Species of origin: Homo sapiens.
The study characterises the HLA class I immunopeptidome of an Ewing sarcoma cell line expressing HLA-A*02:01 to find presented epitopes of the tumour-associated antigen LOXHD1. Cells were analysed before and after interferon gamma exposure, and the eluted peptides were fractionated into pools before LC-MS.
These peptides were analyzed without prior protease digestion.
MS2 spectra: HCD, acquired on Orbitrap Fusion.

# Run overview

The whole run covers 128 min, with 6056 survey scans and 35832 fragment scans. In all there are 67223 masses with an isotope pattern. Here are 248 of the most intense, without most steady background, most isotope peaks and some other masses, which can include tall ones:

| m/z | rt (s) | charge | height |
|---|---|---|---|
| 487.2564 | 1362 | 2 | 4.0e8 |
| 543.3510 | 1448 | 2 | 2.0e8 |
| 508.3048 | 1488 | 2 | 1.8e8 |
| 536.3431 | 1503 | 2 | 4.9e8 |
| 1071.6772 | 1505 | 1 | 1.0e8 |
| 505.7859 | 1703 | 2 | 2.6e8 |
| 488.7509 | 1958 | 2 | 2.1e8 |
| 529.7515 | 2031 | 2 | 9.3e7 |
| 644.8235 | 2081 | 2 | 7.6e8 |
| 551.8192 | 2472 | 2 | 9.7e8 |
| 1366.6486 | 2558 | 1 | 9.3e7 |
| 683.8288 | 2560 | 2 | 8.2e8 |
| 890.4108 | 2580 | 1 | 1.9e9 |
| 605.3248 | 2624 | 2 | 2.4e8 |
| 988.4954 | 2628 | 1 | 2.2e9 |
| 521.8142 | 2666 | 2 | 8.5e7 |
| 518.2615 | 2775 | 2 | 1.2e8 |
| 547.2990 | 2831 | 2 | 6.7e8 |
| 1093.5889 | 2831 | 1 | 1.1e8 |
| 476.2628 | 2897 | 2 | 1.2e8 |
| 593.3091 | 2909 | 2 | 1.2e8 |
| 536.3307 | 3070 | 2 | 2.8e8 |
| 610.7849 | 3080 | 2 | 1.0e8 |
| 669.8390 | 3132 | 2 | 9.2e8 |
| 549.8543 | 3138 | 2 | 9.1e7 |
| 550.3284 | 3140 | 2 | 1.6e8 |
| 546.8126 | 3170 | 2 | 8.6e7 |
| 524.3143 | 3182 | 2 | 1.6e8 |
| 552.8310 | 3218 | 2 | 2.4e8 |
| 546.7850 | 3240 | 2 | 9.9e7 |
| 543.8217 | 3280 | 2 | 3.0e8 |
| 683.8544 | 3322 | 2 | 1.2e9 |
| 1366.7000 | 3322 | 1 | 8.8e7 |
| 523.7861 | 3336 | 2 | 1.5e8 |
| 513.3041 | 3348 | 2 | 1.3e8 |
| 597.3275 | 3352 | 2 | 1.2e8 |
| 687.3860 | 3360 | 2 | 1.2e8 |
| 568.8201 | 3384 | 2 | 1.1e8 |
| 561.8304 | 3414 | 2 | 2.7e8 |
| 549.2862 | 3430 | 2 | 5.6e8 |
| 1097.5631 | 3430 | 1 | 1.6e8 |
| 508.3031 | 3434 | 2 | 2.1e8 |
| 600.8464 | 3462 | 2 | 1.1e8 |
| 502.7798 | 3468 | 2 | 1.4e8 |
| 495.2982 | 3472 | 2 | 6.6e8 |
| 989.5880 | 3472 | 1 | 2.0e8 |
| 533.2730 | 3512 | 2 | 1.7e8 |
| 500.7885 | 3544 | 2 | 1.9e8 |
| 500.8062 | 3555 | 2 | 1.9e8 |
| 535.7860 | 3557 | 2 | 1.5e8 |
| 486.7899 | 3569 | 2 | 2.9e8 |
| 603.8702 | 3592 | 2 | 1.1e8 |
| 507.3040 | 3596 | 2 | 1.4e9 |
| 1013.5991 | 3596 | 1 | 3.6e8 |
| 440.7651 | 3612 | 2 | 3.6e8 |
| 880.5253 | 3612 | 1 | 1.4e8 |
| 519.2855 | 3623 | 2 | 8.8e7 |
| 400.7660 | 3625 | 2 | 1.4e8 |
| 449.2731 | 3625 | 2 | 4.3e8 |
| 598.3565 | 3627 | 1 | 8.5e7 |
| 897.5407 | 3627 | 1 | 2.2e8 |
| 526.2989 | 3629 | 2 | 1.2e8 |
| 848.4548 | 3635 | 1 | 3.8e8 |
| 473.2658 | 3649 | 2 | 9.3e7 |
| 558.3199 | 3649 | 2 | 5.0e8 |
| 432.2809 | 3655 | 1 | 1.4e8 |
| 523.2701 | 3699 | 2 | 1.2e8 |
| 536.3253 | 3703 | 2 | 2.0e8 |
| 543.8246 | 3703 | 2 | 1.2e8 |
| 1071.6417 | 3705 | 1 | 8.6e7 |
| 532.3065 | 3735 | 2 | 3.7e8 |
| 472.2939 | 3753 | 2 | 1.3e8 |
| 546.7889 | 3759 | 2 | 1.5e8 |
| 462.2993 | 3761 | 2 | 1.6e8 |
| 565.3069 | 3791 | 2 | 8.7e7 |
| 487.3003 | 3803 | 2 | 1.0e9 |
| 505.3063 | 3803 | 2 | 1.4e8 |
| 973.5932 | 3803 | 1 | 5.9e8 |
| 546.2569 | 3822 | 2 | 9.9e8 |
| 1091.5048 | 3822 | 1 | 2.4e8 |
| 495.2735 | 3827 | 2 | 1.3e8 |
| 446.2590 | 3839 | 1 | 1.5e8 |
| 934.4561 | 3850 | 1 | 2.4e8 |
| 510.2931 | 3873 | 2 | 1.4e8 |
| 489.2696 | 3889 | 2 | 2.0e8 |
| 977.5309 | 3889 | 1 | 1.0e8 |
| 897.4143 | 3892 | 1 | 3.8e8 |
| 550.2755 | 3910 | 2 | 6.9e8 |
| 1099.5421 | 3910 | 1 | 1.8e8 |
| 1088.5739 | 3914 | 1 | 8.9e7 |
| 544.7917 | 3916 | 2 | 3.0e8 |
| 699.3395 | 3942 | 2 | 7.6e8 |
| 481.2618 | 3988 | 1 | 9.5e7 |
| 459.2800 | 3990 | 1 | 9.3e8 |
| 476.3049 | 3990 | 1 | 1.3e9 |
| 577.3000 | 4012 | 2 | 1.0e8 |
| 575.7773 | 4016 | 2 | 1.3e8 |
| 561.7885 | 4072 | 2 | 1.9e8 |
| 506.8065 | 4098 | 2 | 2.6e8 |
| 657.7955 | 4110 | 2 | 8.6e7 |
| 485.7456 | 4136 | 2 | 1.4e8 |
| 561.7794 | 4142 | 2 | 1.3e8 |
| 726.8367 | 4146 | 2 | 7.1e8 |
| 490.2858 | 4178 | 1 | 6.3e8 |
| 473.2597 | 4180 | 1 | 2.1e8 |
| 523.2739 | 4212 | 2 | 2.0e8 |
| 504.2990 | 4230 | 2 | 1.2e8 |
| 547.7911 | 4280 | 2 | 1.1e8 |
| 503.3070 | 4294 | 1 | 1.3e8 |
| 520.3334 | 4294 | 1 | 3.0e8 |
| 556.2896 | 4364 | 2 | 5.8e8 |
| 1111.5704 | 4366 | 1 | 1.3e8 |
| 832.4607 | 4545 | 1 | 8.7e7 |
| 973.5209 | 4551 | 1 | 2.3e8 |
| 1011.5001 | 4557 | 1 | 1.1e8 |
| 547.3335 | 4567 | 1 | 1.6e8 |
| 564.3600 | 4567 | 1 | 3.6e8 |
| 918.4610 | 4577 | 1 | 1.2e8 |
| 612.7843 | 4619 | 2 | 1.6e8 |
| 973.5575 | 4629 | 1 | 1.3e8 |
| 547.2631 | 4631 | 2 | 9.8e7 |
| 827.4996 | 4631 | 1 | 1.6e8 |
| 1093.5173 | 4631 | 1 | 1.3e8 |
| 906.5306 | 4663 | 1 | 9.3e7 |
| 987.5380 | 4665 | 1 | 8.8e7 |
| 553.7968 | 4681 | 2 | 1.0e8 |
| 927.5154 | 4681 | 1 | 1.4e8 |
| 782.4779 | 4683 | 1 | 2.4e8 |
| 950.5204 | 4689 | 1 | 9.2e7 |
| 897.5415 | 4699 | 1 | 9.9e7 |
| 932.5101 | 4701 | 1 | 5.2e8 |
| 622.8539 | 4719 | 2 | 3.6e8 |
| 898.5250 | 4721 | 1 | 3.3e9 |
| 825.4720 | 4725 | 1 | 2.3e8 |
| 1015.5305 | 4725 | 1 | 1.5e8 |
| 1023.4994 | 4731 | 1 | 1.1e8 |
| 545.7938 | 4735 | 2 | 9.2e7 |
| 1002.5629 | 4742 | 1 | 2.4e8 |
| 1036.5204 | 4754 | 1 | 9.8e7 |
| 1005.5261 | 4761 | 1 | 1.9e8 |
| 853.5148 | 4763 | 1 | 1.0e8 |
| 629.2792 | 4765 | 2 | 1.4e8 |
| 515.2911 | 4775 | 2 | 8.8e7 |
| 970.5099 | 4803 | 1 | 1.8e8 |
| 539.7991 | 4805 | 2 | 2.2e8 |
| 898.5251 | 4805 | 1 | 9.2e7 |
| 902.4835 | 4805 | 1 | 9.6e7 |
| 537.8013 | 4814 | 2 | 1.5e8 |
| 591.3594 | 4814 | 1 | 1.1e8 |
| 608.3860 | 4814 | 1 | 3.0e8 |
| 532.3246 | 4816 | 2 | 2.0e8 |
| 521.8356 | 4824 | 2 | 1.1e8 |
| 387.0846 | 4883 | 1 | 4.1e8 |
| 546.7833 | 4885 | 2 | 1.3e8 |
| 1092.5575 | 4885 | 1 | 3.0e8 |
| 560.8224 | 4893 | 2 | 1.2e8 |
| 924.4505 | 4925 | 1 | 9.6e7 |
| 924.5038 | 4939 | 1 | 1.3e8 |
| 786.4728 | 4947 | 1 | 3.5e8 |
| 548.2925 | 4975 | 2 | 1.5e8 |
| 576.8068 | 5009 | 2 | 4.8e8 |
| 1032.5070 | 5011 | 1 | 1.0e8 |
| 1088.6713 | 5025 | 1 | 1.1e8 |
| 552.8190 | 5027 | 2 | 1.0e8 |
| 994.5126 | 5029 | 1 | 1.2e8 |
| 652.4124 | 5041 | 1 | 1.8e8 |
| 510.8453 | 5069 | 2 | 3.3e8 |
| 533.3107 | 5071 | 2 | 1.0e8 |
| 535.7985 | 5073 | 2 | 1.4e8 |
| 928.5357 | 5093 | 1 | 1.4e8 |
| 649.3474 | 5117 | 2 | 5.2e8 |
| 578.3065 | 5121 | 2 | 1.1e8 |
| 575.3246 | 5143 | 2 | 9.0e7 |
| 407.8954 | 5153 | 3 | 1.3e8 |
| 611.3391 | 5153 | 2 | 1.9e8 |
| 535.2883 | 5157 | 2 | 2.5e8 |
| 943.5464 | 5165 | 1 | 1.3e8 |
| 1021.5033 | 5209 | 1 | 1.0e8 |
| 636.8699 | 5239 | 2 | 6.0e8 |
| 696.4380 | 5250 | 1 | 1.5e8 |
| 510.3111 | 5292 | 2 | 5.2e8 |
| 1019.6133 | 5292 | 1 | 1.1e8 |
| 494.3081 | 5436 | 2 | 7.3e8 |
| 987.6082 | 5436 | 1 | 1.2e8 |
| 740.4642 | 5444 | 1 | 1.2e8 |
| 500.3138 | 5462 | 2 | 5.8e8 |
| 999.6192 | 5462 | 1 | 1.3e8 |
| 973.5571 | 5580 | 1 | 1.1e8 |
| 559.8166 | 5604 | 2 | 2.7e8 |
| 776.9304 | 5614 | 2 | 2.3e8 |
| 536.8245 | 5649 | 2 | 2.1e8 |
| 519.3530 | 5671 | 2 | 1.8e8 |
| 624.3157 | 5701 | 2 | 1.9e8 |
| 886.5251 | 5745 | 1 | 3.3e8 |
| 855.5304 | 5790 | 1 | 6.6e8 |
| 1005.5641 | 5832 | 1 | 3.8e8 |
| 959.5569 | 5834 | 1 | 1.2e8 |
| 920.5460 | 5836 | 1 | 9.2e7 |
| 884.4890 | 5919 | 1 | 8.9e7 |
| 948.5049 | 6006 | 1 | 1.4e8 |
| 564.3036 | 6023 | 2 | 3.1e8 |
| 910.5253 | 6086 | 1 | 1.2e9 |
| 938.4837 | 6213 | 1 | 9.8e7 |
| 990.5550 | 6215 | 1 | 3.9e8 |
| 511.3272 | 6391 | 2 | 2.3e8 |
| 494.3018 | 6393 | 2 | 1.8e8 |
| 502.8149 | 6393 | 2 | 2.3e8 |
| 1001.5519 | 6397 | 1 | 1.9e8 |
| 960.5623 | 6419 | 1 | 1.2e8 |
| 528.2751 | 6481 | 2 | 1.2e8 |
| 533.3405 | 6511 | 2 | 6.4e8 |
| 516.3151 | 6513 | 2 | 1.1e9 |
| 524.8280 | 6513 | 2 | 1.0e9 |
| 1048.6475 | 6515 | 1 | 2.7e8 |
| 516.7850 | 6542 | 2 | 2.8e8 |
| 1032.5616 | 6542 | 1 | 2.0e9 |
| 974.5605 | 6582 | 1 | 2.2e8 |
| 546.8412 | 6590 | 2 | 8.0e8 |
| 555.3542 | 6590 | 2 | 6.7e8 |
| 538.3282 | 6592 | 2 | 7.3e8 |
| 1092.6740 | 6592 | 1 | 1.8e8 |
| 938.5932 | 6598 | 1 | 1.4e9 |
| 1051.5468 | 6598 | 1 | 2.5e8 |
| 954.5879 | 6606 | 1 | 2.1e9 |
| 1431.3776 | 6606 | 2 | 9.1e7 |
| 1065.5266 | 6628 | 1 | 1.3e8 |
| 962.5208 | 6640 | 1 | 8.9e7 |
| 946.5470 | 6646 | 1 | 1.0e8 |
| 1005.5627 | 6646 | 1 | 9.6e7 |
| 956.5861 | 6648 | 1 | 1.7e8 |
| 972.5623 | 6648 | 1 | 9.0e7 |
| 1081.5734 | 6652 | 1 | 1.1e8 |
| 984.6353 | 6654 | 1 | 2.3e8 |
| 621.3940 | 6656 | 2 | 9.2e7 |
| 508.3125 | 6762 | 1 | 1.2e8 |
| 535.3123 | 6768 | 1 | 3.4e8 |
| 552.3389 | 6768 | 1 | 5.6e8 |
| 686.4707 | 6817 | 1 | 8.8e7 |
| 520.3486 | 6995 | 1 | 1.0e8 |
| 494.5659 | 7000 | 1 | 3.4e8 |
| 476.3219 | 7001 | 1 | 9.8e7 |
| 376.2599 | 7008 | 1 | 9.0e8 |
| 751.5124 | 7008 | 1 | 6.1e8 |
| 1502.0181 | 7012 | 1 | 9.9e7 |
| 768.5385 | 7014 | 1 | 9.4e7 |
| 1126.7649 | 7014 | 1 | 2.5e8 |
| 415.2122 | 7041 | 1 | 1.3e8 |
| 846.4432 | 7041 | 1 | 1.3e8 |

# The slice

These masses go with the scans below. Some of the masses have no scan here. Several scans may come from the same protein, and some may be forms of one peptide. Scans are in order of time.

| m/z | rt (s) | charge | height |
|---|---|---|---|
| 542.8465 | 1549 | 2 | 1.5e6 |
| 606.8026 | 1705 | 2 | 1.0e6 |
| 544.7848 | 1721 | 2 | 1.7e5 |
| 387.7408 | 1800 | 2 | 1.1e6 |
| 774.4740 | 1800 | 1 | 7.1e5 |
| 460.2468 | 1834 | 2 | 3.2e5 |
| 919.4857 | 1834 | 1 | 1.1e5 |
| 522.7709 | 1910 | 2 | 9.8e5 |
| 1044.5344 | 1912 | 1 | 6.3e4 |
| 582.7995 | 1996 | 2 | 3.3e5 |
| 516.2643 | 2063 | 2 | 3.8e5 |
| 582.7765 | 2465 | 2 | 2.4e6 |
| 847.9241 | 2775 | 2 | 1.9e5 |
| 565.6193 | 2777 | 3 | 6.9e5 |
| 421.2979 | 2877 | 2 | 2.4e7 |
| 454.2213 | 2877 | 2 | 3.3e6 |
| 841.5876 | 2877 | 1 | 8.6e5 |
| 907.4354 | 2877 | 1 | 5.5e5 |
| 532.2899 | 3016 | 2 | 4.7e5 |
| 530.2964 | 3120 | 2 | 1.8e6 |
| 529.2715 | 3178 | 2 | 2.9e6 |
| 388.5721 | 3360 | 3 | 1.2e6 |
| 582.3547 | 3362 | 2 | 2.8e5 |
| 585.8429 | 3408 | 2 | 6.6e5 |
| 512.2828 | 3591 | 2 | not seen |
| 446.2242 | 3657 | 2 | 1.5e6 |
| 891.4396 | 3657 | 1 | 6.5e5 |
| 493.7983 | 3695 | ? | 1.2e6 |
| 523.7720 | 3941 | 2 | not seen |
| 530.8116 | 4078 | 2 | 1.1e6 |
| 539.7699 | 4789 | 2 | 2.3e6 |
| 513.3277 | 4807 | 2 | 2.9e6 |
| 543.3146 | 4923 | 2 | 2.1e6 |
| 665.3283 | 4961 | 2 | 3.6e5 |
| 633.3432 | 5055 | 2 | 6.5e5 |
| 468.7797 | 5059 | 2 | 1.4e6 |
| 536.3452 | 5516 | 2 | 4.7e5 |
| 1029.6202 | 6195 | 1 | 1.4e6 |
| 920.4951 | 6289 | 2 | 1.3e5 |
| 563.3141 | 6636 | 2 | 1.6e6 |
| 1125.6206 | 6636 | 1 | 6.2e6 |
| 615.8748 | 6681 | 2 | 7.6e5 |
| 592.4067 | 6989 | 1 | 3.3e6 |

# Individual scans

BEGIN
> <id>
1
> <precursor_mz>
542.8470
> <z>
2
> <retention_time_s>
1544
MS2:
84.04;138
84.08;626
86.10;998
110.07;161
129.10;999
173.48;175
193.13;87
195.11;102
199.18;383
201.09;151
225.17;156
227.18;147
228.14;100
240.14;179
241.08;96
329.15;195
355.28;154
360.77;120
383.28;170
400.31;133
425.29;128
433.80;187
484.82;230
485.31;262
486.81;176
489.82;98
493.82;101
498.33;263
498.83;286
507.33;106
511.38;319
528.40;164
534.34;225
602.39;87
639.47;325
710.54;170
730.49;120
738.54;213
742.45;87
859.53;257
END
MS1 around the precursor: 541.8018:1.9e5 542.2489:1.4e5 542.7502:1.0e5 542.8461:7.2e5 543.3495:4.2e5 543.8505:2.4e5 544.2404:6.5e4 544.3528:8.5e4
Rank 1: RLIKKVQEA
Conf.: 0.99
Matched peaks: E-H2O immonium (84.04); K-NH3 immonium (84.08); L/I immonium (86.10); y(2)-H2O+ (201.09); y(3)-H2O+ (329.15); a(3)+ (355.28); b(6)-H2O++ (360.77); b(3)+ (383.28); b(7)-NH3++ (425.29); b(7)++ (433.80); b(8)-NH3++ (489.82); b(8)++ (498.33); b(8)++ iso1 (498.83); b(4)+ (511.38); prec-NH3++ (534.34); b(5)+ (639.47); a(6)+ (710.54); b(6)+ (738.54)

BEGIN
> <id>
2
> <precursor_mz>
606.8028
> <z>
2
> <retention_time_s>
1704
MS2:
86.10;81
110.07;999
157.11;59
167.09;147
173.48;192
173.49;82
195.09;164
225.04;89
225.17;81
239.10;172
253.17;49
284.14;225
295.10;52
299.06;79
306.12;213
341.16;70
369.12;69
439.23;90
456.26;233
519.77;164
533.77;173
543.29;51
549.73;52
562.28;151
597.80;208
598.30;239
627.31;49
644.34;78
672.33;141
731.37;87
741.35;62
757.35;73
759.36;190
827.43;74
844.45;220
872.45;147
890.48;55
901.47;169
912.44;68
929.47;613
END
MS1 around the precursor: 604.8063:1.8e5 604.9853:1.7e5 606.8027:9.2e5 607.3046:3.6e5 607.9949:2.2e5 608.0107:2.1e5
Rank 1: RLADSESLGHGA
Conf.: 0.99
Matched peaks: L/I immonium (86.10); H immonium (110.07); int(GH-CO) (167.09); int(GH) (195.09); b(2)-NH3+ (253.17); y(3)+ (284.14); y(4)+ (341.16); b(4)-NH3+ (439.23); b(4)+ (456.26); b(10)++ (533.77); b(5)+ (543.29); b(11)++ (562.28); prec-H2O++ (597.80); prec-H2O++ iso1 (598.30); a(6)+ (644.34); b(6)+ (672.33); a(7)+ (731.37); b(7)-H2O+ (741.35); y(8)+ (757.35); b(7)+ (759.36); a(8)+ (844.45); b(8)+ (872.45); a(9)+ (901.47); b(9)-NH3+ (912.44); b(9)+ (929.47)

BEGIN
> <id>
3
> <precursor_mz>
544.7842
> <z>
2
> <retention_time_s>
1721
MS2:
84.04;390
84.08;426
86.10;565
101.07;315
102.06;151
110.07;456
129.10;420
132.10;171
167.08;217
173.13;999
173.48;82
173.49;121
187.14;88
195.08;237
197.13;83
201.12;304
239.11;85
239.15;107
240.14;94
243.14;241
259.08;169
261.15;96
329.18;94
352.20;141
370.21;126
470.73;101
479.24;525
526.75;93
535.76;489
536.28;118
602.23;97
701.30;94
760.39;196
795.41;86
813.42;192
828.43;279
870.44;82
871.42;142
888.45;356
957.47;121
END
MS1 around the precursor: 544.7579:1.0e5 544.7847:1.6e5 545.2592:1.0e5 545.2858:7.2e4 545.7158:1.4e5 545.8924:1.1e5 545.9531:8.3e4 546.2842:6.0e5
Rank 1: SLQKENQEL
Conf.: 0.95
Matched peaks: E-H2O immonium (84.04); K-NH3 immonium (84.08); L/I immonium (86.10); Q immonium (101.07); E immonium (102.06); y(1)+ (132.10); a(2)+ (173.13); b(2)+ (201.12); y(2)-H2O+ (243.14); y(2)+ (261.15); b(3)+ (329.18); b(8)-NH3++ (470.73); b(8)++ (479.24); prec-NH3++ (536.28); y(6)+ (760.39); b(7)+ (828.43); y(7)-H2O+ (870.44); y(7)-NH3+ (871.42); y(7)+ (888.45); b(8)+ (957.47)

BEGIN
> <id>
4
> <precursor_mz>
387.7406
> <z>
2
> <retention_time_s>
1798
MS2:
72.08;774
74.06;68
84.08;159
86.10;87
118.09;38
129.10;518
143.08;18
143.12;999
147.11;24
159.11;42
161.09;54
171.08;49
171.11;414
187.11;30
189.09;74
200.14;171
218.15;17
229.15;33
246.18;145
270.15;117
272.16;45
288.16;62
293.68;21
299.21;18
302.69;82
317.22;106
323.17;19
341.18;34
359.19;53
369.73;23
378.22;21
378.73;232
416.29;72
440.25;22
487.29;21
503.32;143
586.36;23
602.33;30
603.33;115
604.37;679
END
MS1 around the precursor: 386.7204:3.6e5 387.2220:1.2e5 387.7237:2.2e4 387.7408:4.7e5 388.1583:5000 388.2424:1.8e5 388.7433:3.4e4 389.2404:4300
Rank 1: AVTSVAKV
Conf.: 0.99
Matched peaks: V immonium (72.08); T immonium (74.06); K-NH3 immonium (84.08); y(1)+ (118.09); a(2)+ (143.12); int(SV-CO) (159.11); int(TS-CO) (161.09); int(TS-H2O) (171.08); b(2)+ (171.11); int(SV) (187.11); int(TS) (189.09); int(AK) (200.14); y(2)-NH3+ (229.15); y(2)+ (246.18); int(VTS-H2O) (270.15); b(3)+ (272.16); int(VTS) (288.16); y(6)-H2O++ (293.68); y(3)-H2O+ (299.21); y(6)++ (302.69); y(3)+ (317.22); b(4)-H2O+ (341.18); b(4)+ (359.19); prec-H2O++ (378.73); y(4)+ (416.29); b(5)-H2O+ (440.25); y(5)+ (503.32); y(6)-H2O+ (586.36); y(6)+ (604.37)

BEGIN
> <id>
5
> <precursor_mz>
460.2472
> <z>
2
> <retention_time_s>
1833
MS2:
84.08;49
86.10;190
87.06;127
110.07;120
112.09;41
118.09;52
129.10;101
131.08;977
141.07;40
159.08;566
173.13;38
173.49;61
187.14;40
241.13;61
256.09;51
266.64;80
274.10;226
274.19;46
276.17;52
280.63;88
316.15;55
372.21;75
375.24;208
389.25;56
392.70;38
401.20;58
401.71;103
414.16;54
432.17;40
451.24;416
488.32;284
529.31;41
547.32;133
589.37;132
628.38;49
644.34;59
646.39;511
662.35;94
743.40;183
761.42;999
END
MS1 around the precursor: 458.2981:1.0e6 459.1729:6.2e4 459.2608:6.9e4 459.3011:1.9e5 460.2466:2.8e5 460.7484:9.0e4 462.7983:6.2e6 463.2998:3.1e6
Rank 1: SADGTITRV
Conf.: 0.99
Matched peaks: L/I immonium (86.10); R-NH3 immonium (112.09); y(1)+ (118.09); a(2)+ (131.08); b(2)-H2O+ (141.07); b(2)+ (159.08); b(3)-H2O+ (256.09); b(3)+ (274.10); y(2)+ (274.19); y(7)-H2O++ (372.21); y(3)+ (375.24); b(8)-H2O++ (392.70); b(8)++ (401.71); b(5)-H2O+ (414.16); b(5)+ (432.17); prec-H2O++ (451.24); y(4)+ (488.32); y(5)+ (589.37); y(6)-H2O+ (628.38); y(6)+ (646.39); y(7)-H2O+ (743.40); y(7)+ (761.42)

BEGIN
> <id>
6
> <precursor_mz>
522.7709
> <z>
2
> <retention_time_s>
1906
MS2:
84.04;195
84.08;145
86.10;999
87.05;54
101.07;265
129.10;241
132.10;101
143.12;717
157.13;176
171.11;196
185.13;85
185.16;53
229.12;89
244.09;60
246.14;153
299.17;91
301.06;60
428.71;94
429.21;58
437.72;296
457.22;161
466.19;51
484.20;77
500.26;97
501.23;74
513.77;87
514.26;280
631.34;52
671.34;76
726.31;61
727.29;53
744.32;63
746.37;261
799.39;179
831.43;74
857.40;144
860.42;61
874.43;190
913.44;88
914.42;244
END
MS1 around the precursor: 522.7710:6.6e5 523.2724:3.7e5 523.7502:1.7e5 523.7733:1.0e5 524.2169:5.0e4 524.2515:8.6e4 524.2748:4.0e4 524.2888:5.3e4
Rank 1: GLQDKEQNL
Conf.: 0.99
Matched peaks: E-H2O immonium (84.04); K-NH3 immonium (84.08); L/I immonium (86.10); N immonium (87.05); Q immonium (101.07); y(1)+ (132.10); a(2)+ (143.12); b(2)+ (171.11); y(2)-NH3+ (229.12); int(QD) (244.09); y(2)+ (246.14); b(3)+ (299.17); y(7)-H2O++ (428.71); y(7)-NH3++ (429.21); y(7)++ (437.72); b(8)++ (457.22); int(QDKE) (501.23); prec-H2O++ (513.77); prec-NH3++ (514.26); y(5)+ (631.34); b(6)+ (671.34); y(6)+ (746.37); b(7)+ (799.39); y(7)-NH3+ (857.40); y(7)+ (874.43); b(8)+ (913.44)

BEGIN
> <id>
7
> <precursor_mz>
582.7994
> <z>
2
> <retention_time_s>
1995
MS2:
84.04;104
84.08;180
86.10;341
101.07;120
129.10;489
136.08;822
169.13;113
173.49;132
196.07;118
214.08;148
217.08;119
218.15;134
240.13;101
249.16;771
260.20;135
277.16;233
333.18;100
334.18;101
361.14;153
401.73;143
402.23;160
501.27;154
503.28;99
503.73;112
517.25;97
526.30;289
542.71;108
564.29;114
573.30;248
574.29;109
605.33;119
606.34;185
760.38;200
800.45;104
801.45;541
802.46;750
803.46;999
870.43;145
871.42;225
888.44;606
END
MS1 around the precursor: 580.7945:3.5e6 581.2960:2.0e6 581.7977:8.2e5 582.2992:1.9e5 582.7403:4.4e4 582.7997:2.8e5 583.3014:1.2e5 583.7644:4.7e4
Rank 1: YIQEQNEKI
Conf.: 0.99
Matched peaks: E-H2O immonium (84.04); K-NH3 immonium (84.08); L/I immonium (86.10); Q immonium (101.07); Y immonium (136.08); a(2)+ (249.16); y(2)+ (260.20); b(2)+ (277.16); y(8)++ (501.27); y(4)+ (503.28); b(8)++ (517.25); prec-NH3++ (574.29); y(6)+ (760.38); y(7)-H2O+ (870.43); y(7)-NH3+ (871.42); y(7)+ (888.44)

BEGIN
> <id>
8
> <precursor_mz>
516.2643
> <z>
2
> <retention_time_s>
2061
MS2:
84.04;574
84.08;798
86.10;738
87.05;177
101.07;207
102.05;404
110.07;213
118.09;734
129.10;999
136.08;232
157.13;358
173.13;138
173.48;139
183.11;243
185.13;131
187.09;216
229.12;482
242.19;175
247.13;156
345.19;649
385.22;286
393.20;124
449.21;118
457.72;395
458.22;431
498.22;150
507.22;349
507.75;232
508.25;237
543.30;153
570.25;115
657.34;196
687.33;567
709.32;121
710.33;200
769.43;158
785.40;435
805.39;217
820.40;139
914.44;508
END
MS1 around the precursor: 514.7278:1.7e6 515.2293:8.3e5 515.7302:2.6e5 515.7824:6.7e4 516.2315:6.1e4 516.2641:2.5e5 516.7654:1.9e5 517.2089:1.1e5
Rank 1: KLCPTNQEV
Conf.: 0.99
Matched peaks: E-H2O immonium (84.04); K-NH3 immonium (84.08); L/I immonium (86.10); N immonium (87.05); Q immonium (101.07); E immonium (102.05); y(1)+ (118.09); y(2)-H2O+ (229.12); b(2)+ (242.19); y(2)+ (247.13); b(3)+ (345.19); b(7)++ (393.20); b(8)-NH3++ (449.21); b(8)++ (457.72); b(8)++ iso1 (458.22); b(5)+ (543.30); int(PTNQE) (570.25); b(6)+ (657.34); y(6)+ (687.33); b(7)+ (785.40); b(8)+ (914.44)

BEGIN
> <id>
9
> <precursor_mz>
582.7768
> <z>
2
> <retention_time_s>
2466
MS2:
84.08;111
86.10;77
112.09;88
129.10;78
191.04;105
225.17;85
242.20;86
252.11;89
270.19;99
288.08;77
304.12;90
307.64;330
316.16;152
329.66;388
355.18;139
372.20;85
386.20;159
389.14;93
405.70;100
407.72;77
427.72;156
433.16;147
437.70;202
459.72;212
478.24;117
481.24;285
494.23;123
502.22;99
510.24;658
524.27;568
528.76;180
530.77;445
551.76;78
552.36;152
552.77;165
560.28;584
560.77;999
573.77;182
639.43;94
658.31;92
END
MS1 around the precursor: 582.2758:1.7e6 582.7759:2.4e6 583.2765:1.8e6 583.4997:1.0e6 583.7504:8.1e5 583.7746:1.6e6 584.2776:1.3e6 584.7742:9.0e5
Rank 1: unknown

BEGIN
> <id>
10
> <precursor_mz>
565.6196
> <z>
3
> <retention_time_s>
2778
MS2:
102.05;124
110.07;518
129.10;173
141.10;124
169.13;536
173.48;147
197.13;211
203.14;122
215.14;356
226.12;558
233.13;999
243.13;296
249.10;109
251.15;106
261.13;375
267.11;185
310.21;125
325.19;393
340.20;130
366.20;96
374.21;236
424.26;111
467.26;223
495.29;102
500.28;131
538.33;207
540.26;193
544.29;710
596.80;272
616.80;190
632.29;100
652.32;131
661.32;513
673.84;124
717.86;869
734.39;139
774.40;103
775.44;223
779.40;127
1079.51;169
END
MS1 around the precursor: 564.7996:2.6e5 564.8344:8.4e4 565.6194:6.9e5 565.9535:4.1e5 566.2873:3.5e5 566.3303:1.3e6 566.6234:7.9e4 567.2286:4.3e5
Rank 1: M[Oxidation]LLELSEEHKEHLA
Conf.: 0.99
Matched peaks: E immonium (102.05); H immonium (110.07); b(2)-CH4SO+ (197.13); y(2)+ (203.14); int(LE-CO) (215.14); y(4)-H2O++ (226.12); a(2)+ (233.13); int(LE) (243.13); int(EH-H2O) (249.10); int(HL) (251.15); b(2)+ (261.13); int(EH) (267.11); b(3)-CH4SO+ (310.21); y(3)+ (340.20); b(3)+ (374.21); y(9)++ (540.26); prec-CH4SO+++ (544.29); y(10)++ (596.80); y(11)-H2O++ (652.32); y(11)++ (661.32); y(12)++ (717.86); y(6)+ (734.39); y(13)++ (774.40); y(9)+ (1079.51)

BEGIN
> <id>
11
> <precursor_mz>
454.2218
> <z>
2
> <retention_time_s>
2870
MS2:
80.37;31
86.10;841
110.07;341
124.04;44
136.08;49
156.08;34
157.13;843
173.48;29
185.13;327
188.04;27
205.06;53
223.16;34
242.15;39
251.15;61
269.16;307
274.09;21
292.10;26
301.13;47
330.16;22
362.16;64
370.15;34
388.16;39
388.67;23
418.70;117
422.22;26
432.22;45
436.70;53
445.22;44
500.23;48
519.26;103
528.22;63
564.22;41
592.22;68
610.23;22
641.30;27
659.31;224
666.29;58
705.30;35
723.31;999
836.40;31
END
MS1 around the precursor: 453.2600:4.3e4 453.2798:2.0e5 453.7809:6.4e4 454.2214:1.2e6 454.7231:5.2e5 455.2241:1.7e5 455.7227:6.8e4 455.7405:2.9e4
Rank 1: ALGM[Oxidation]SYHL
Conf.: 0.99
Matched peaks: L/I immonium (86.10); H immonium (110.07); Y immonium (136.08); a(2)+ (157.13); b(2)+ (185.13); int(GM[Oxidation]) (205.06); b(3)+ (242.15); y(2)-H2O+ (251.15); y(2)+ (269.16); int(GM[Oxidation]S-H2O) (274.09); int(GM[Oxidation]S) (292.10); int(YH) (301.13); y(6)-CH4SO++ (330.16); y(6)++ (362.16); int(SYH-H2O) (370.15); int(SYH) (388.16); b(7)++ (388.67); y(7)++ (418.70); prec-CH4SO++ (422.22); y(3)+ (432.22); prec-H2O++ (445.22); y(4)+ (519.26); y(6)-CH4SO+ (659.31); y(5)+ (666.29); y(6)-H2O+ (705.30); y(6)+ (723.31); y(7)+ (836.40)

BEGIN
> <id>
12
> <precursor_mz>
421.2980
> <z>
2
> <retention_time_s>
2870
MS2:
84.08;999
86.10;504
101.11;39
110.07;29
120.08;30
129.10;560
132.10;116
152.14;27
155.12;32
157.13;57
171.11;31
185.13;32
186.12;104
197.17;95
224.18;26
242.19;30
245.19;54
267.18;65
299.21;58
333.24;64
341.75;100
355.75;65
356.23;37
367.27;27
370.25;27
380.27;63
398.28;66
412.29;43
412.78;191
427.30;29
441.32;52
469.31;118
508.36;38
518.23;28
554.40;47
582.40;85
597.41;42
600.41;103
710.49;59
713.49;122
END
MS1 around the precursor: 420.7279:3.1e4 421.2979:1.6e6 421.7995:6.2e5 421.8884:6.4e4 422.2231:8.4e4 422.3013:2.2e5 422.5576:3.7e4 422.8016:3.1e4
Rank 1: KLGKVALI
Conf.: 0.90
Matched peaks: K-NH3 immonium (84.08); L/I immonium (86.10); a(1)+ (101.11); y(1)+ (132.10); b(2)-H2O+ (224.18); b(2)+ (242.19); y(2)+ (245.19); b(3)+ (299.21); b(7)++ (355.75); int(GKVA) (356.23); int(LGKV) (398.28); prec-H2O++ (412.29); prec-NH3++ (412.78); b(4)+ (427.30); b(5)-H2O+ (508.36); b(6)+ (597.41); y(6)+ (600.41); b(7)+ (710.49); y(7)+ (713.49)

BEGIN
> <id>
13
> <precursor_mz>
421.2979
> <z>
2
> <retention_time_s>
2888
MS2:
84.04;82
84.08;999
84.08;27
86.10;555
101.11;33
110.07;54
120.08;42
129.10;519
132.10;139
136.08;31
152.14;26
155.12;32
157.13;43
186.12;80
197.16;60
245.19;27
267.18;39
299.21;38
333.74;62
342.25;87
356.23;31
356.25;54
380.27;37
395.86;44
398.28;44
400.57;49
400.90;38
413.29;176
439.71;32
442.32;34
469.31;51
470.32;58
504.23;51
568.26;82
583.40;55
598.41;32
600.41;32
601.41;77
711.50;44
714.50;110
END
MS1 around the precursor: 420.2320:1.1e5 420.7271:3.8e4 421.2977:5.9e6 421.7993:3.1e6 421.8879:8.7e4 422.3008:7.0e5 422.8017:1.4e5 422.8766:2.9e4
Rank 1: KILNKIL
Conf.: 0.45
Other possibilities: KLGKVALI (0.10); KLNILKL (0.05)
Matched peaks, assuming the first: K-NH3 immonium (84.08); L/I immonium (86.10); a(1)+ (101.11); y(1)+ (132.10); y(2)+ (245.19); b(5)++ (299.21); int(LNK) (356.23); y(3)-NH3+ (356.25); b(4)+ (469.31); y(5)+ (600.41)

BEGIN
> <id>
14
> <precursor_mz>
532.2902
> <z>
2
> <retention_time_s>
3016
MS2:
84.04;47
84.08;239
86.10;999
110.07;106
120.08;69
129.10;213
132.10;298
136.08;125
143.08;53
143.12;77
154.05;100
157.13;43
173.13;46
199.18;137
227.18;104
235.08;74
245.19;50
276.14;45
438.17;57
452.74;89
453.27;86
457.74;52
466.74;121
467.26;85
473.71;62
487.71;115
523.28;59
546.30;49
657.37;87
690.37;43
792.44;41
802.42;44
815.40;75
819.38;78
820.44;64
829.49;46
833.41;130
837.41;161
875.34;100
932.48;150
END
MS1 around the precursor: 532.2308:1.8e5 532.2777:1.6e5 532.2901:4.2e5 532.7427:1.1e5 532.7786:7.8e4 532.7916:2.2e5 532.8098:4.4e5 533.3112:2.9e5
Rank 1: LLM[Oxidation]KDESVL
Conf.: 0.98
Matched peaks: E-H2O immonium (84.04); K-NH3 immonium (84.08); L/I immonium (86.10); y(1)+ (132.10); a(2)+ (199.18); b(2)+ (227.18); int(M[Oxidation]K) (276.14); b(8)-H2O++ (457.74); b(8)++ (466.74); prec-H2O++ (523.28); y(6)+ (690.37); b(7)-H2O+ (815.40); b(7)+ (833.41); y(7)+ (837.41); b(8)+ (932.48)

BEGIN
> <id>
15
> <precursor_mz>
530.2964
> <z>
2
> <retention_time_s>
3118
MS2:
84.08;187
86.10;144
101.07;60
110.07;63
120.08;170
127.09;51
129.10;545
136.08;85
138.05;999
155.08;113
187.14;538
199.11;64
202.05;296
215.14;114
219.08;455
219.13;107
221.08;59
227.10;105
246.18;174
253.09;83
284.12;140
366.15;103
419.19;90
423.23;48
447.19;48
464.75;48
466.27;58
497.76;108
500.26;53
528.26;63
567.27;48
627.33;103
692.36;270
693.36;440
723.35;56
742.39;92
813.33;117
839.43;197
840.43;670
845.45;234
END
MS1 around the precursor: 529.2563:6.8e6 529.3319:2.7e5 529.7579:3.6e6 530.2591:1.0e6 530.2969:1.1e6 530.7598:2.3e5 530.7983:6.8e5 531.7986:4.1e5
Rank 1: TIFKDHVSL
Conf.: 0.90
Matched peaks: K-NH3 immonium (84.08); L/I immonium (86.10); H immonium (110.07); F immonium (120.08); a(2)+ (187.14); b(2)+ (215.14); y(2)+ (219.13); y(7)++ (423.23); b(8)++ (464.75); int(FKDH) (528.26); b(6)+ (742.39); y(7)+ (845.45)
Likely also present: AM[Oxidation]FPEGYKV (2+), giving b(2)+ (219.08); y(2)+ (246.18); b(3)+ (366.15); y(4)+ (466.27); y(6)+ (692.36); y(7)+ (839.43)

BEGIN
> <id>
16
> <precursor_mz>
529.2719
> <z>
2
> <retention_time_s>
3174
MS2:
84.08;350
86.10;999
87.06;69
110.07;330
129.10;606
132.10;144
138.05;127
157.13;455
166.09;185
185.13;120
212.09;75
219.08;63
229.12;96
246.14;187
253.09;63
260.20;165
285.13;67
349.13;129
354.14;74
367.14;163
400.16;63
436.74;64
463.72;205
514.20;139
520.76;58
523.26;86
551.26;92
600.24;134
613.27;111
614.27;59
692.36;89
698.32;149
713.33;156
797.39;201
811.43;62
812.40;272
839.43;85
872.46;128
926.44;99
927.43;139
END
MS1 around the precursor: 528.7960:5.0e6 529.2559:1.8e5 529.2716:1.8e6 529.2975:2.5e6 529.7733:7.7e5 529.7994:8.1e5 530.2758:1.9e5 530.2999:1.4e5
Rank 1: VM[Oxidation]DTHLVNI
Conf.: 0.99
Matched peaks: L/I immonium (86.10); N immonium (87.06); H immonium (110.07); y(1)+ (132.10); y(2)-NH3+ (229.12); y(2)+ (246.14); int(DTH) (354.14); b(8)++ (463.72); prec-NH3++ (520.76); b(5)+ (600.24); b(6)+ (713.33); y(7)+ (811.43); b(7)+ (812.40); b(8)+ (926.44)

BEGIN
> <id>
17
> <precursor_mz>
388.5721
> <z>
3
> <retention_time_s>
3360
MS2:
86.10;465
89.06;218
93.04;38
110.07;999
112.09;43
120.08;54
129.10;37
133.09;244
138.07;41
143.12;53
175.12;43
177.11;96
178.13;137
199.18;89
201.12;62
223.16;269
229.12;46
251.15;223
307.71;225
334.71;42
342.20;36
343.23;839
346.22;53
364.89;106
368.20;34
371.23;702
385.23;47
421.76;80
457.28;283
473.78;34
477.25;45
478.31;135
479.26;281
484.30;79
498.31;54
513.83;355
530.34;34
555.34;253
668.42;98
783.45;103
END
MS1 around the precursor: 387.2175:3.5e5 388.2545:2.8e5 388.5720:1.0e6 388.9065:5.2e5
Rank 1: HLLDLGLRRA
Conf.: 0.90
Matched peaks: L/I immonium (86.10); H immonium (110.07); R-NH3 immonium (112.09); int(LD-CO) (201.12); a(2)+ (223.16); int(LD) (229.12); b(2)+ (251.15); y(6)-NH3++ (334.71); int(LLD) (342.20); y(6)++ (343.23); b(3)-H2O+ (346.22); y(3)-NH3+ (385.23); y(8)++ (457.28); b(4)+ (479.26); y(4)-NH3+ (498.31); y(9)++ (513.83); y(5)-NH3+ (555.34); y(6)-NH3+ (668.42); y(7)-NH3+ (783.45)

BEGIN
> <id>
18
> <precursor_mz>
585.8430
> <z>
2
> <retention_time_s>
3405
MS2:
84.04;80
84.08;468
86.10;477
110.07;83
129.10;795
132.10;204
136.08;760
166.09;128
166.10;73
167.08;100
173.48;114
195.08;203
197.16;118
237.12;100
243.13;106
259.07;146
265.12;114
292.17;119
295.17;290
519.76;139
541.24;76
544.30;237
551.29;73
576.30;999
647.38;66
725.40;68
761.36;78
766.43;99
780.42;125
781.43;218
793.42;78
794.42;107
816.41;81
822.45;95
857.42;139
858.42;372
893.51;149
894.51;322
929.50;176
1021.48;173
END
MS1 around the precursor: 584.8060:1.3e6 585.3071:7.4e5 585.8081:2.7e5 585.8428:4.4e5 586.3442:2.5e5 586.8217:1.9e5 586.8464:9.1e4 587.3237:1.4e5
Rank 1: KLIEYKTYL
Conf.: 0.99
Matched peaks: E-H2O immonium (84.04); K-NH3 immonium (84.08); L/I immonium (86.10); y(1)+ (132.10); Y immonium (136.08); y(2)+ (295.17); b(5)+ (647.38); y(6)+ (816.41); y(7)+ (929.50)

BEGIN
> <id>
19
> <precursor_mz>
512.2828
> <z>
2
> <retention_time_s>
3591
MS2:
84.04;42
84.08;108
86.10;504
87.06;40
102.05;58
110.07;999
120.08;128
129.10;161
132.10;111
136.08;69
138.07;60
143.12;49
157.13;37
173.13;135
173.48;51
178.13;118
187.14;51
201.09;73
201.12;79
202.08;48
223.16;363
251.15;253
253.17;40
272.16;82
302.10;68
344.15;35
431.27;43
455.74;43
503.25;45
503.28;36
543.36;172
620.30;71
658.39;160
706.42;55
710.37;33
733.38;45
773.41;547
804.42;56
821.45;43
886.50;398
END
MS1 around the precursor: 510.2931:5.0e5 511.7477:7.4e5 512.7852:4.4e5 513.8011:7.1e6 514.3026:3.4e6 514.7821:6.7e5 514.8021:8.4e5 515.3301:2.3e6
Rank 1: HLDDALRAL
Conf.: 0.99
Matched peaks: L/I immonium (86.10); H immonium (110.07); y(1)+ (132.10); a(2)+ (223.16); b(2)+ (251.15); int(DDA) (302.10); int(LDD) (344.15); prec-H2O++ (503.28); y(5)+ (543.36); y(6)+ (658.39); y(7)+ (773.41); y(8)+ (886.50)

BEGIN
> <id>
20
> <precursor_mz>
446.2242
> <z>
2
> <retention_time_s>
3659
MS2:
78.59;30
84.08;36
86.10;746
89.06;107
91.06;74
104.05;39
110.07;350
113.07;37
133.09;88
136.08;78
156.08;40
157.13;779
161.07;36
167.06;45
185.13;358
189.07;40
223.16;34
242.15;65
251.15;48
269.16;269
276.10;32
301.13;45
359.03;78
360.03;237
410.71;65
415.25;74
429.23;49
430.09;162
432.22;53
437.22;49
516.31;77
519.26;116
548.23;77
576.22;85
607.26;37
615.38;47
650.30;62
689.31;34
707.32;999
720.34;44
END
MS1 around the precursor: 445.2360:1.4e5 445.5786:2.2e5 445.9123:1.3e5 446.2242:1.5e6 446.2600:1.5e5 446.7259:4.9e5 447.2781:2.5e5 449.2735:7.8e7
Compared with scan 11, the neutral mass is about 16.00 Da lighter. The peaks in common include scan 11's b(2)+, b(3)+, y(2)+, y(3)+ and y(4)+. Shifted by that mass, divided by the ion's charge: that scan's y(5)+ to 650.30, y(6)+ to 707.32, y(7)++ to 410.71.
Rank 1: ALGMSYHL
Conf.: 0.99
Matched peaks: L/I immonium (86.10); M immonium (104.05); H immonium (110.07); Y immonium (136.08); a(2)+ (157.13); int(GM-CO) (161.07); b(2)+ (185.13); int(GM) (189.07); b(3)+ (242.15); y(2)-H2O+ (251.15); y(2)+ (269.16); int(GMS) (276.10); int(YH) (301.13); y(7)++ (410.71); y(3)+ (432.22); prec-H2O++ (437.22); y(4)+ (519.26); y(5)+ (650.30); y(6)-H2O+ (689.31); y(6)+ (707.32)

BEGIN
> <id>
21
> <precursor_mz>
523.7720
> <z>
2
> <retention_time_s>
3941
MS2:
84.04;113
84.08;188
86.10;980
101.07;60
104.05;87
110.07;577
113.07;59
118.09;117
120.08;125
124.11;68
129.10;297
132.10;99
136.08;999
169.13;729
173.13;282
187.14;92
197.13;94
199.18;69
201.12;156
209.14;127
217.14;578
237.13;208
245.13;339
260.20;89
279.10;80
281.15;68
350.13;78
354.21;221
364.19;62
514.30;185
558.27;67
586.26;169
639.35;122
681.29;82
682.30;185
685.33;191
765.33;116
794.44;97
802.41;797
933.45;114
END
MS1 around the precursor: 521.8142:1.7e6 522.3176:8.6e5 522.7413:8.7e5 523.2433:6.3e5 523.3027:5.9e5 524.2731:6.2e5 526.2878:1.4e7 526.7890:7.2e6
Rank 1: LMYDAVHVV
Conf.: 0.99
Matched peaks: L/I immonium (86.10); M immonium (104.05); H immonium (110.07); y(1)+ (118.09); Y immonium (136.08); int(VH-CO) (209.14); a(2)+ (217.14); int(VH) (237.13); b(2)+ (245.13); int(YD) (279.10); int(YDA) (350.13); y(3)+ (354.21); y(6)+ (639.35); y(7)+ (802.41); y(8)+ (933.45)

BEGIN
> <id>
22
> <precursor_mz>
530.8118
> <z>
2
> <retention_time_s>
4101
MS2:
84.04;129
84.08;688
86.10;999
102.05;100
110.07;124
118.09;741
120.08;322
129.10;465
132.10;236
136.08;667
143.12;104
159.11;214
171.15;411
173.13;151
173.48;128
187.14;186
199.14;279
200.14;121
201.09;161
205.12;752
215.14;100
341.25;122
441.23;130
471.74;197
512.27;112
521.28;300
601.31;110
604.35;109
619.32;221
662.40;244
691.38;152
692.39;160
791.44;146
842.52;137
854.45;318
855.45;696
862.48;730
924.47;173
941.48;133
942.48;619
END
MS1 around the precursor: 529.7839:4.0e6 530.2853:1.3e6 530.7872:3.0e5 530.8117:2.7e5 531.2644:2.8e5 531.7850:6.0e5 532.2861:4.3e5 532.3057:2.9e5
Rank 1: VVAEFGRIAV
Conf.: 0.90
Matched peaks: E-H2O immonium (84.04); L/I immonium (86.10); E immonium (102.05); y(1)+ (118.09); F immonium (120.08); a(2)+ (171.15); b(2)+ (199.14); y(6)+ (662.40); y(7)+ (791.44); y(8)+ (862.48)

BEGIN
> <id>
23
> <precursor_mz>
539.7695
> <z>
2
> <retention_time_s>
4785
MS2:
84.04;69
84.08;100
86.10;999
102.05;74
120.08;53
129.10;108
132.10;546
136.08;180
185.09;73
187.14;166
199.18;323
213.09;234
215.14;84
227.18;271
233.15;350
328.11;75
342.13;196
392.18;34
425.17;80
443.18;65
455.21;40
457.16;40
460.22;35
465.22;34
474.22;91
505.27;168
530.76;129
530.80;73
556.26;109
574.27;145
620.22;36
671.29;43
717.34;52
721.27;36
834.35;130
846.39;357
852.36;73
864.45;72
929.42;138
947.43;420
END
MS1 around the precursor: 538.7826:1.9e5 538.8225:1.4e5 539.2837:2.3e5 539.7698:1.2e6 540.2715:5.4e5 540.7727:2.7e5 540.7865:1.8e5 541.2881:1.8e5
Rank 1: ILYDPDETL
Conf.: 0.99
Matched peaks: E-H2O immonium (84.04); L/I immonium (86.10); E immonium (102.05); y(1)+ (132.10); Y immonium (136.08); int(DP-CO) (185.09); a(2)+ (199.18); int(DP) (213.09); y(2)-H2O+ (215.14); b(2)+ (227.18); y(2)+ (233.15); int(DPD) (328.11); int(PDE) (342.13); int(LYD) (392.18); int(PDET) (443.18); int(DPDE) (457.16); b(4)+ (505.27); prec-H2O++ (530.76); y(5)-H2O+ (556.26); y(5)+ (574.27); y(6)-H2O+ (671.29); b(6)+ (717.34); y(7)-H2O+ (834.35); b(7)+ (846.39); y(7)+ (852.36); b(8)-H2O+ (929.42); b(8)+ (947.43)

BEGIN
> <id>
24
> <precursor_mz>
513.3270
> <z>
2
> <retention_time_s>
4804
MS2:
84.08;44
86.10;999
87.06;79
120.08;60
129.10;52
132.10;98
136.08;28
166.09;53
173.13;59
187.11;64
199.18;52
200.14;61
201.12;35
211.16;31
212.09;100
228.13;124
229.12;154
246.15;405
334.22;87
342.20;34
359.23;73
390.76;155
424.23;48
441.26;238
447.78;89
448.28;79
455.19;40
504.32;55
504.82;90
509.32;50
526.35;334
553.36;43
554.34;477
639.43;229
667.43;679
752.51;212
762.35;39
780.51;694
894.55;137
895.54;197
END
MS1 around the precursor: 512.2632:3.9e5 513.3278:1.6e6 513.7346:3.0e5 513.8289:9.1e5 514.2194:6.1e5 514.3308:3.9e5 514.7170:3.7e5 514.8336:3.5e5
Rank 1: RNGLLLLNL
Conf.: 0.65
Other possibilities: RVANILINL (0.20)
Matched peaks, assuming the first: L/I immonium (86.10); N immonium (87.06); y(1)+ (132.10); y(2)-H2O+ (228.13); y(2)-NH3+ (229.12); y(2)+ (246.15); b(6)++ (334.22); y(3)-NH3+ (342.20); y(3)+ (359.23); b(7)++ (390.76); b(4)-NH3+ (424.23); b(4)+ (441.26); b(8)++ (447.78); prec-H2O++ (504.32); prec-NH3++ (504.82); a(5)+ (526.35); b(5)+ (554.34); a(6)+ (639.43); b(6)+ (667.43); a(7)+ (752.51); b(7)+ (780.51); b(8)+ (894.55)

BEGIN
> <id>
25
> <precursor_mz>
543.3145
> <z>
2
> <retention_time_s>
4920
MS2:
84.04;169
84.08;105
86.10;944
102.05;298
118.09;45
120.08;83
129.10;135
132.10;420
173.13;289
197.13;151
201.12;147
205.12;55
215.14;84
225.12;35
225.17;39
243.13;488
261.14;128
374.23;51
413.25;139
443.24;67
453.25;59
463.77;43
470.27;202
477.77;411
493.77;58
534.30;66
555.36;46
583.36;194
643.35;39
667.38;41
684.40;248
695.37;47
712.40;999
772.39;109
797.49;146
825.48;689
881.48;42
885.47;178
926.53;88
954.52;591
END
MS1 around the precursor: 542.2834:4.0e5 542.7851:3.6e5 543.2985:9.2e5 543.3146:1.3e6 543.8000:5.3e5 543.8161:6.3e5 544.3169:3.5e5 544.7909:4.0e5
Rank 1: RLAELELEL
Conf.: 0.99
Matched peaks: E-H2O immonium (84.04); L/I immonium (86.10); E immonium (102.05); y(1)+ (132.10); y(2)-H2O+ (243.13); y(2)+ (261.14); y(3)+ (374.23); b(7)++ (413.25); b(4)-NH3+ (453.25); b(4)+ (470.27); b(8)++ (477.77); a(5)+ (555.36); b(5)+ (583.36); a(6)+ (684.40); b(6)-NH3+ (695.37); b(6)+ (712.40); a(7)+ (797.49); b(7)+ (825.48); a(8)+ (926.53); b(8)+ (954.52)
Likely also present: SLIEKYFSV (2+), giving y(1)+ (118.09); b(2)+ (201.12); y(2)+ (205.12); y(5)+ (643.35); y(6)+ (772.39); b(7)+ (881.48); y(7)+ (885.47)

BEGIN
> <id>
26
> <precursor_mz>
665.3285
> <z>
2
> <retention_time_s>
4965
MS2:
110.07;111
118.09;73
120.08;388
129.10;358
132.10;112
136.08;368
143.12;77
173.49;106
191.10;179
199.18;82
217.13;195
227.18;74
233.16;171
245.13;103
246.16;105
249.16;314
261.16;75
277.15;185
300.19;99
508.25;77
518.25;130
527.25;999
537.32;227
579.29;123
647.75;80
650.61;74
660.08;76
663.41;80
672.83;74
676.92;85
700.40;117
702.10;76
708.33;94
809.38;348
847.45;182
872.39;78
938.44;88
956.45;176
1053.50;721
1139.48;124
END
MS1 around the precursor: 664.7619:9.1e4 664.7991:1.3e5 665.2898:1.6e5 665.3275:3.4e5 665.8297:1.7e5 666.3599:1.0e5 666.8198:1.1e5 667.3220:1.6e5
Rank 1: YLPFTEAFDRA
Conf.: 0.99
Matched peaks: F immonium (120.08); Y immonium (136.08); int(PF-CO) (217.13); int(PF) (245.13); y(2)+ (246.16); a(2)+ (249.16); b(2)+ (277.15); y(4)+ (508.25); y(9)-H2O++ (518.25); y(9)++ (527.25); y(5)+ (579.29); y(6)+ (708.33); y(7)+ (809.38); y(8)-H2O+ (938.44); y(8)+ (956.45); y(9)+ (1053.50)

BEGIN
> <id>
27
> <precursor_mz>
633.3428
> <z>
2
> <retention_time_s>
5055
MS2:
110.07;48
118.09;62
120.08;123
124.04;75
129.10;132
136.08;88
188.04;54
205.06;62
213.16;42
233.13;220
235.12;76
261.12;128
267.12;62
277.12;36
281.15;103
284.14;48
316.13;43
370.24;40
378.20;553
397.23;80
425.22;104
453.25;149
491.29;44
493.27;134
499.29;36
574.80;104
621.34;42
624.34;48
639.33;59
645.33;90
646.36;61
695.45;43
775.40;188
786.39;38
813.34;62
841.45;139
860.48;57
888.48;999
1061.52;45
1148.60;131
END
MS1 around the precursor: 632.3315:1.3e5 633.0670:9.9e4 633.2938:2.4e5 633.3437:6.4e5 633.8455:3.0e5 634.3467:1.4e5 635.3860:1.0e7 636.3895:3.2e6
Rank 1: KLQEFELPYV
Conf.: 0.99
Matched peaks: y(1)+ (118.09); F immonium (120.08); Y immonium (136.08); int(PY-CO) (233.13); int(PY) (261.12); int(EF) (277.12); y(2)+ (281.15); b(3)+ (370.24); y(3)+ (378.20); y(4)+ (491.29); b(8)++ (493.27); b(4)+ (499.29); b(9)++ (574.80); prec-H2O++ (624.34); b(5)+ (646.36); b(6)+ (775.40); a(7)+ (860.48); b(7)+ (888.48); b(9)+ (1148.60)

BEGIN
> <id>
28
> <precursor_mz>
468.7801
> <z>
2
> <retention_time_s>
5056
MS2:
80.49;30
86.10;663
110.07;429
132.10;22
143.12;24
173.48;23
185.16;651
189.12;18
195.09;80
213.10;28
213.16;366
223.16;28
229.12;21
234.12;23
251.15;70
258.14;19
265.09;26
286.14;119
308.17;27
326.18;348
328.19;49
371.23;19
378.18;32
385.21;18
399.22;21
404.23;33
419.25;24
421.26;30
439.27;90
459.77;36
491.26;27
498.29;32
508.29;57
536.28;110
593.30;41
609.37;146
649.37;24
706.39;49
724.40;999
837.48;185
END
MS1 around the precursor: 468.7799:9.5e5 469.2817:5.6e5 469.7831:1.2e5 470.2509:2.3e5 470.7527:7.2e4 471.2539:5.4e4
Rank 1: VLDGLLHGL
Conf.: 0.99
Matched peaks: L/I immonium (86.10); H immonium (110.07); y(1)+ (132.10); a(2)+ (185.16); y(2)+ (189.12); int(HG) (195.09); b(2)+ (213.16); int(LH-CO) (223.16); int(LD) (229.12); int(LH) (251.15); int(LDG) (286.14); y(3)-H2O+ (308.17); y(3)+ (326.18); b(3)+ (328.19); b(4)+ (385.21); int(LDGL) (399.22); y(8)++ (419.25); y(4)-H2O+ (421.26); y(4)+ (439.27); prec-H2O++ (459.77); b(5)+ (498.29); y(6)+ (609.37); y(7)-H2O+ (706.39); y(7)+ (724.40); y(8)+ (837.48)

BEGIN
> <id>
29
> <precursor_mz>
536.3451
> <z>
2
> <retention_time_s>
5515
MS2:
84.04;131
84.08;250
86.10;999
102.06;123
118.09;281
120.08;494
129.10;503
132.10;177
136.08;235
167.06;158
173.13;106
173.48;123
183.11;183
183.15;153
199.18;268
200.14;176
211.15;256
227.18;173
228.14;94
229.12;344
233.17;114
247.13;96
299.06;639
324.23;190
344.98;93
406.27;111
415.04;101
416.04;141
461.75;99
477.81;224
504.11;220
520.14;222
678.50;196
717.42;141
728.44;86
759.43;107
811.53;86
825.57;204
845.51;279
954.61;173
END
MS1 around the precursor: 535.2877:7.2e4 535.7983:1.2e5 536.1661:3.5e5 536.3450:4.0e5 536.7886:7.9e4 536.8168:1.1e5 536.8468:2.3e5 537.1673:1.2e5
Rank 1: LLKPLLFEV
Conf.: 0.95
Matched peaks: E-H2O immonium (84.04); K-NH3 immonium (84.08); L/I immonium (86.10); E immonium (102.06); y(1)+ (118.09); F immonium (120.08); int(PL-CO) (183.15); a(2)+ (199.18); int(PL) (211.15); b(2)+ (227.18); y(2)-H2O+ (229.12); y(2)+ (247.13); int(PLL) (324.23); b(8)++ (477.81); b(6)+ (678.50); y(6)+ (717.42); b(7)+ (825.57); y(7)+ (845.51); b(8)+ (954.61)

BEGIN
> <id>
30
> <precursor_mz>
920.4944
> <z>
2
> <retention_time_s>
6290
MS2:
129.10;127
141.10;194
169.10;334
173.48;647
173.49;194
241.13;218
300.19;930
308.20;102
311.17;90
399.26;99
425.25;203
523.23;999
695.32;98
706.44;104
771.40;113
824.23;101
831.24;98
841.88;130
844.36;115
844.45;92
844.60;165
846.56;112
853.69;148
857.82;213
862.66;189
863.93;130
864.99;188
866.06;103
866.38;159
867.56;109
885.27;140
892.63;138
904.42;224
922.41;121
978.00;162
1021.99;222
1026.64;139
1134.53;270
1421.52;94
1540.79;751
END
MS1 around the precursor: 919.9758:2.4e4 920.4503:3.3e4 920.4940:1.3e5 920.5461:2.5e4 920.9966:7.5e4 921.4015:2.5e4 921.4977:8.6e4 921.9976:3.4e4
Rank 1: none found

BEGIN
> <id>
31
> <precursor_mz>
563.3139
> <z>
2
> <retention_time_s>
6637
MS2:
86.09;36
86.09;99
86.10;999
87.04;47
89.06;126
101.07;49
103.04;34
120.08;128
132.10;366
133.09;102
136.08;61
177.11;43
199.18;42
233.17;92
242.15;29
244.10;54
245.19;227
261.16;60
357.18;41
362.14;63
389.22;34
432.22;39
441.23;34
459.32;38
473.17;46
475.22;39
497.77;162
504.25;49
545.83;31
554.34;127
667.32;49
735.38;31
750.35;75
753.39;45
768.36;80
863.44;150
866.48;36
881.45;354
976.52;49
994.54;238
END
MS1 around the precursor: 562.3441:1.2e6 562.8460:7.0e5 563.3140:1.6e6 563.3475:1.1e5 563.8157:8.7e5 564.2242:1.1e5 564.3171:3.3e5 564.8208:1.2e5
Rank 1: FLQDYTLLI
Conf.: 0.99
Matched peaks: L/I immonium (86.10); Q immonium (101.07); F immonium (120.08); y(1)+ (132.10); Y immonium (136.08); a(2)+ (233.17); int(LQ) (242.15); int(QD) (244.10); y(2)+ (245.19); b(2)+ (261.16); int(LQD) (357.18); b(3)+ (389.22); y(4)+ (459.32); b(4)+ (504.25); b(5)+ (667.32); b(6)-H2O+ (750.35); b(6)+ (768.36); b(7)-H2O+ (863.44); b(7)+ (881.45); b(8)-H2O+ (976.52); b(8)+ (994.54)

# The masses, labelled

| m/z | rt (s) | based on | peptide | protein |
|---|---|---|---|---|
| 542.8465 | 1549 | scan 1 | RLIKKVQEA | GOLPH3 |
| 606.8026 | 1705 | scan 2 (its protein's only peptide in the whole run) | RLADSESLGHGA | BTBD7 (rests on one peptide) |
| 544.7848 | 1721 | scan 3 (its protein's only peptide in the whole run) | SLQKENQEL | NES (rests on one peptide) |
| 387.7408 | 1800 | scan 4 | AVTSVAKV | IFI27 |
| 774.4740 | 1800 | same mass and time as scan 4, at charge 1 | AVTSVAKV | IFI27 |
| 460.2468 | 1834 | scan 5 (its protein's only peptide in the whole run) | SADGTITRV | SRPX2 (rests on one peptide) |
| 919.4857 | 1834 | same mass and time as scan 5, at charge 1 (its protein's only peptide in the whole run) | SADGTITRV | SRPX2 (rests on one peptide) |
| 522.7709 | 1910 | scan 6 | GLQDKEQNL | ZFC3H1 |
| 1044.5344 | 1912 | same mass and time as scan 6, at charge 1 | GLQDKEQNL | ZFC3H1 |
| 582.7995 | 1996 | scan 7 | YIQEQNEKI | GOLGA7 (or a close relative) |
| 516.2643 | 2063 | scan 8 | KLCPTNQEV | TANC1 |
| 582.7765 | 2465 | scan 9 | unknown | - |
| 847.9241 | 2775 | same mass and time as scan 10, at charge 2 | M[Oxidation]LLELSEEHKEHLA | COMMD2 |
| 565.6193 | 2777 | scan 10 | M[Oxidation]LLELSEEHKEHLA | COMMD2 |
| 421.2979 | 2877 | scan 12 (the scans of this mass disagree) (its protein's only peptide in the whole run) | KLGKVALI | WRN (rests on one peptide) |
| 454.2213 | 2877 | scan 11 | ALGM[Oxidation]SYHL | MED12 |
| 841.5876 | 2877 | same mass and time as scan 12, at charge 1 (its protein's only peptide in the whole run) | KLGKVALI | WRN (rests on one peptide) |
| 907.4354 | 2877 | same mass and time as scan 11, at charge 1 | ALGM[Oxidation]SYHL | MED12 |
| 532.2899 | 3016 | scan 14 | LLM[Oxidation]KDESVL | ZFC3H1 |
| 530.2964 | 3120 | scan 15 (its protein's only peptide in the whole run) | TIFKDHVSL | UBL5 (rests on one peptide) |
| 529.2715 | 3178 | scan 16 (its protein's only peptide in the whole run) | VM[Oxidation]DTHLVNI | TBC1D5 (rests on one peptide) |
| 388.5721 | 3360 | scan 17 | HLLDLGLRRA | DNAAF5 |
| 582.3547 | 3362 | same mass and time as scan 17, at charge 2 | HLLDLGLRRA | DNAAF5 |
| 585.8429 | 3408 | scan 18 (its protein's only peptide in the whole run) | KLIEYKTYL | NDUFS2 (rests on one peptide) |
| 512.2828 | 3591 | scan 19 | HLDDALRAL | DNAAF5 |
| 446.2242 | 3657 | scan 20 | ALGMSYHL | MED12 |
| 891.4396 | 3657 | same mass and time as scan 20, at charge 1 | ALGMSYHL | MED12 |
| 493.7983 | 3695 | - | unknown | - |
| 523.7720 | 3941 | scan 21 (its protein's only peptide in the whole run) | LMYDAVHVV | GRIK2 (rests on one peptide) |
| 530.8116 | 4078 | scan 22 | VVAEFGRIAV | COMMD2 |
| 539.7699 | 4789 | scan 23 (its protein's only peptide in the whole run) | ILYDPDETL | ELMO2 (rests on one peptide) |
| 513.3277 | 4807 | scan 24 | RNGLLLLNL (uncertain) | - |
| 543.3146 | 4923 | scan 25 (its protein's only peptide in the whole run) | RLAELELEL | DIP2C (rests on one peptide) |
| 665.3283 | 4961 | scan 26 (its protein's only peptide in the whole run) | YLPFTEAFDRA | SELENON (rests on one peptide) |
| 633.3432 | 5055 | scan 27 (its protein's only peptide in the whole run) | KLQEFELPYV | SNX17 (rests on one peptide) |
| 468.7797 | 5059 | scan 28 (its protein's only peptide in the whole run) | VLDGLLHGL | STK36 (rests on one peptide) |
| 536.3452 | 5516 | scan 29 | LLKPLLFEV | TANC1 |
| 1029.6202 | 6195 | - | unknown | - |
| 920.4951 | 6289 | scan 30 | unknown | - |
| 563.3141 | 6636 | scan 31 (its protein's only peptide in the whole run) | FLQDYTLLI | UBA2 (rests on one peptide) |
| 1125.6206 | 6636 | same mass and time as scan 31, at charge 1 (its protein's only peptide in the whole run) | FLQDYTLLI | UBA2 (rests on one peptide) |
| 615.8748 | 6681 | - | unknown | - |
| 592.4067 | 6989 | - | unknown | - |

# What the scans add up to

- Scans 6 and 14: 2 peptides of Zinc finger C3H1 domain-containing protein (ZFC3H1, O60293). These scans cover residues 339-347 and 839-847 of its 1989 residues.
- Scans 8 and 29: 2 peptides of Protein TANC1 (TANC1, Q9C0D5). These scans cover residues 368-376 and 1398-1406 of its 1861 residues.
- Scans 10 and 22: 2 peptides of COMM domain-containing protein 2 (COMMD2, Q86X83). These scans cover residues 1-14 and 23-32 of its 199 residues.
- Scans 17 and 19: 2 peptides of Dynein axonemal assembly factor 5 (DNAAF5, Q86Y56). These scans cover residues 98-107 and 163-171 of its 855 residues.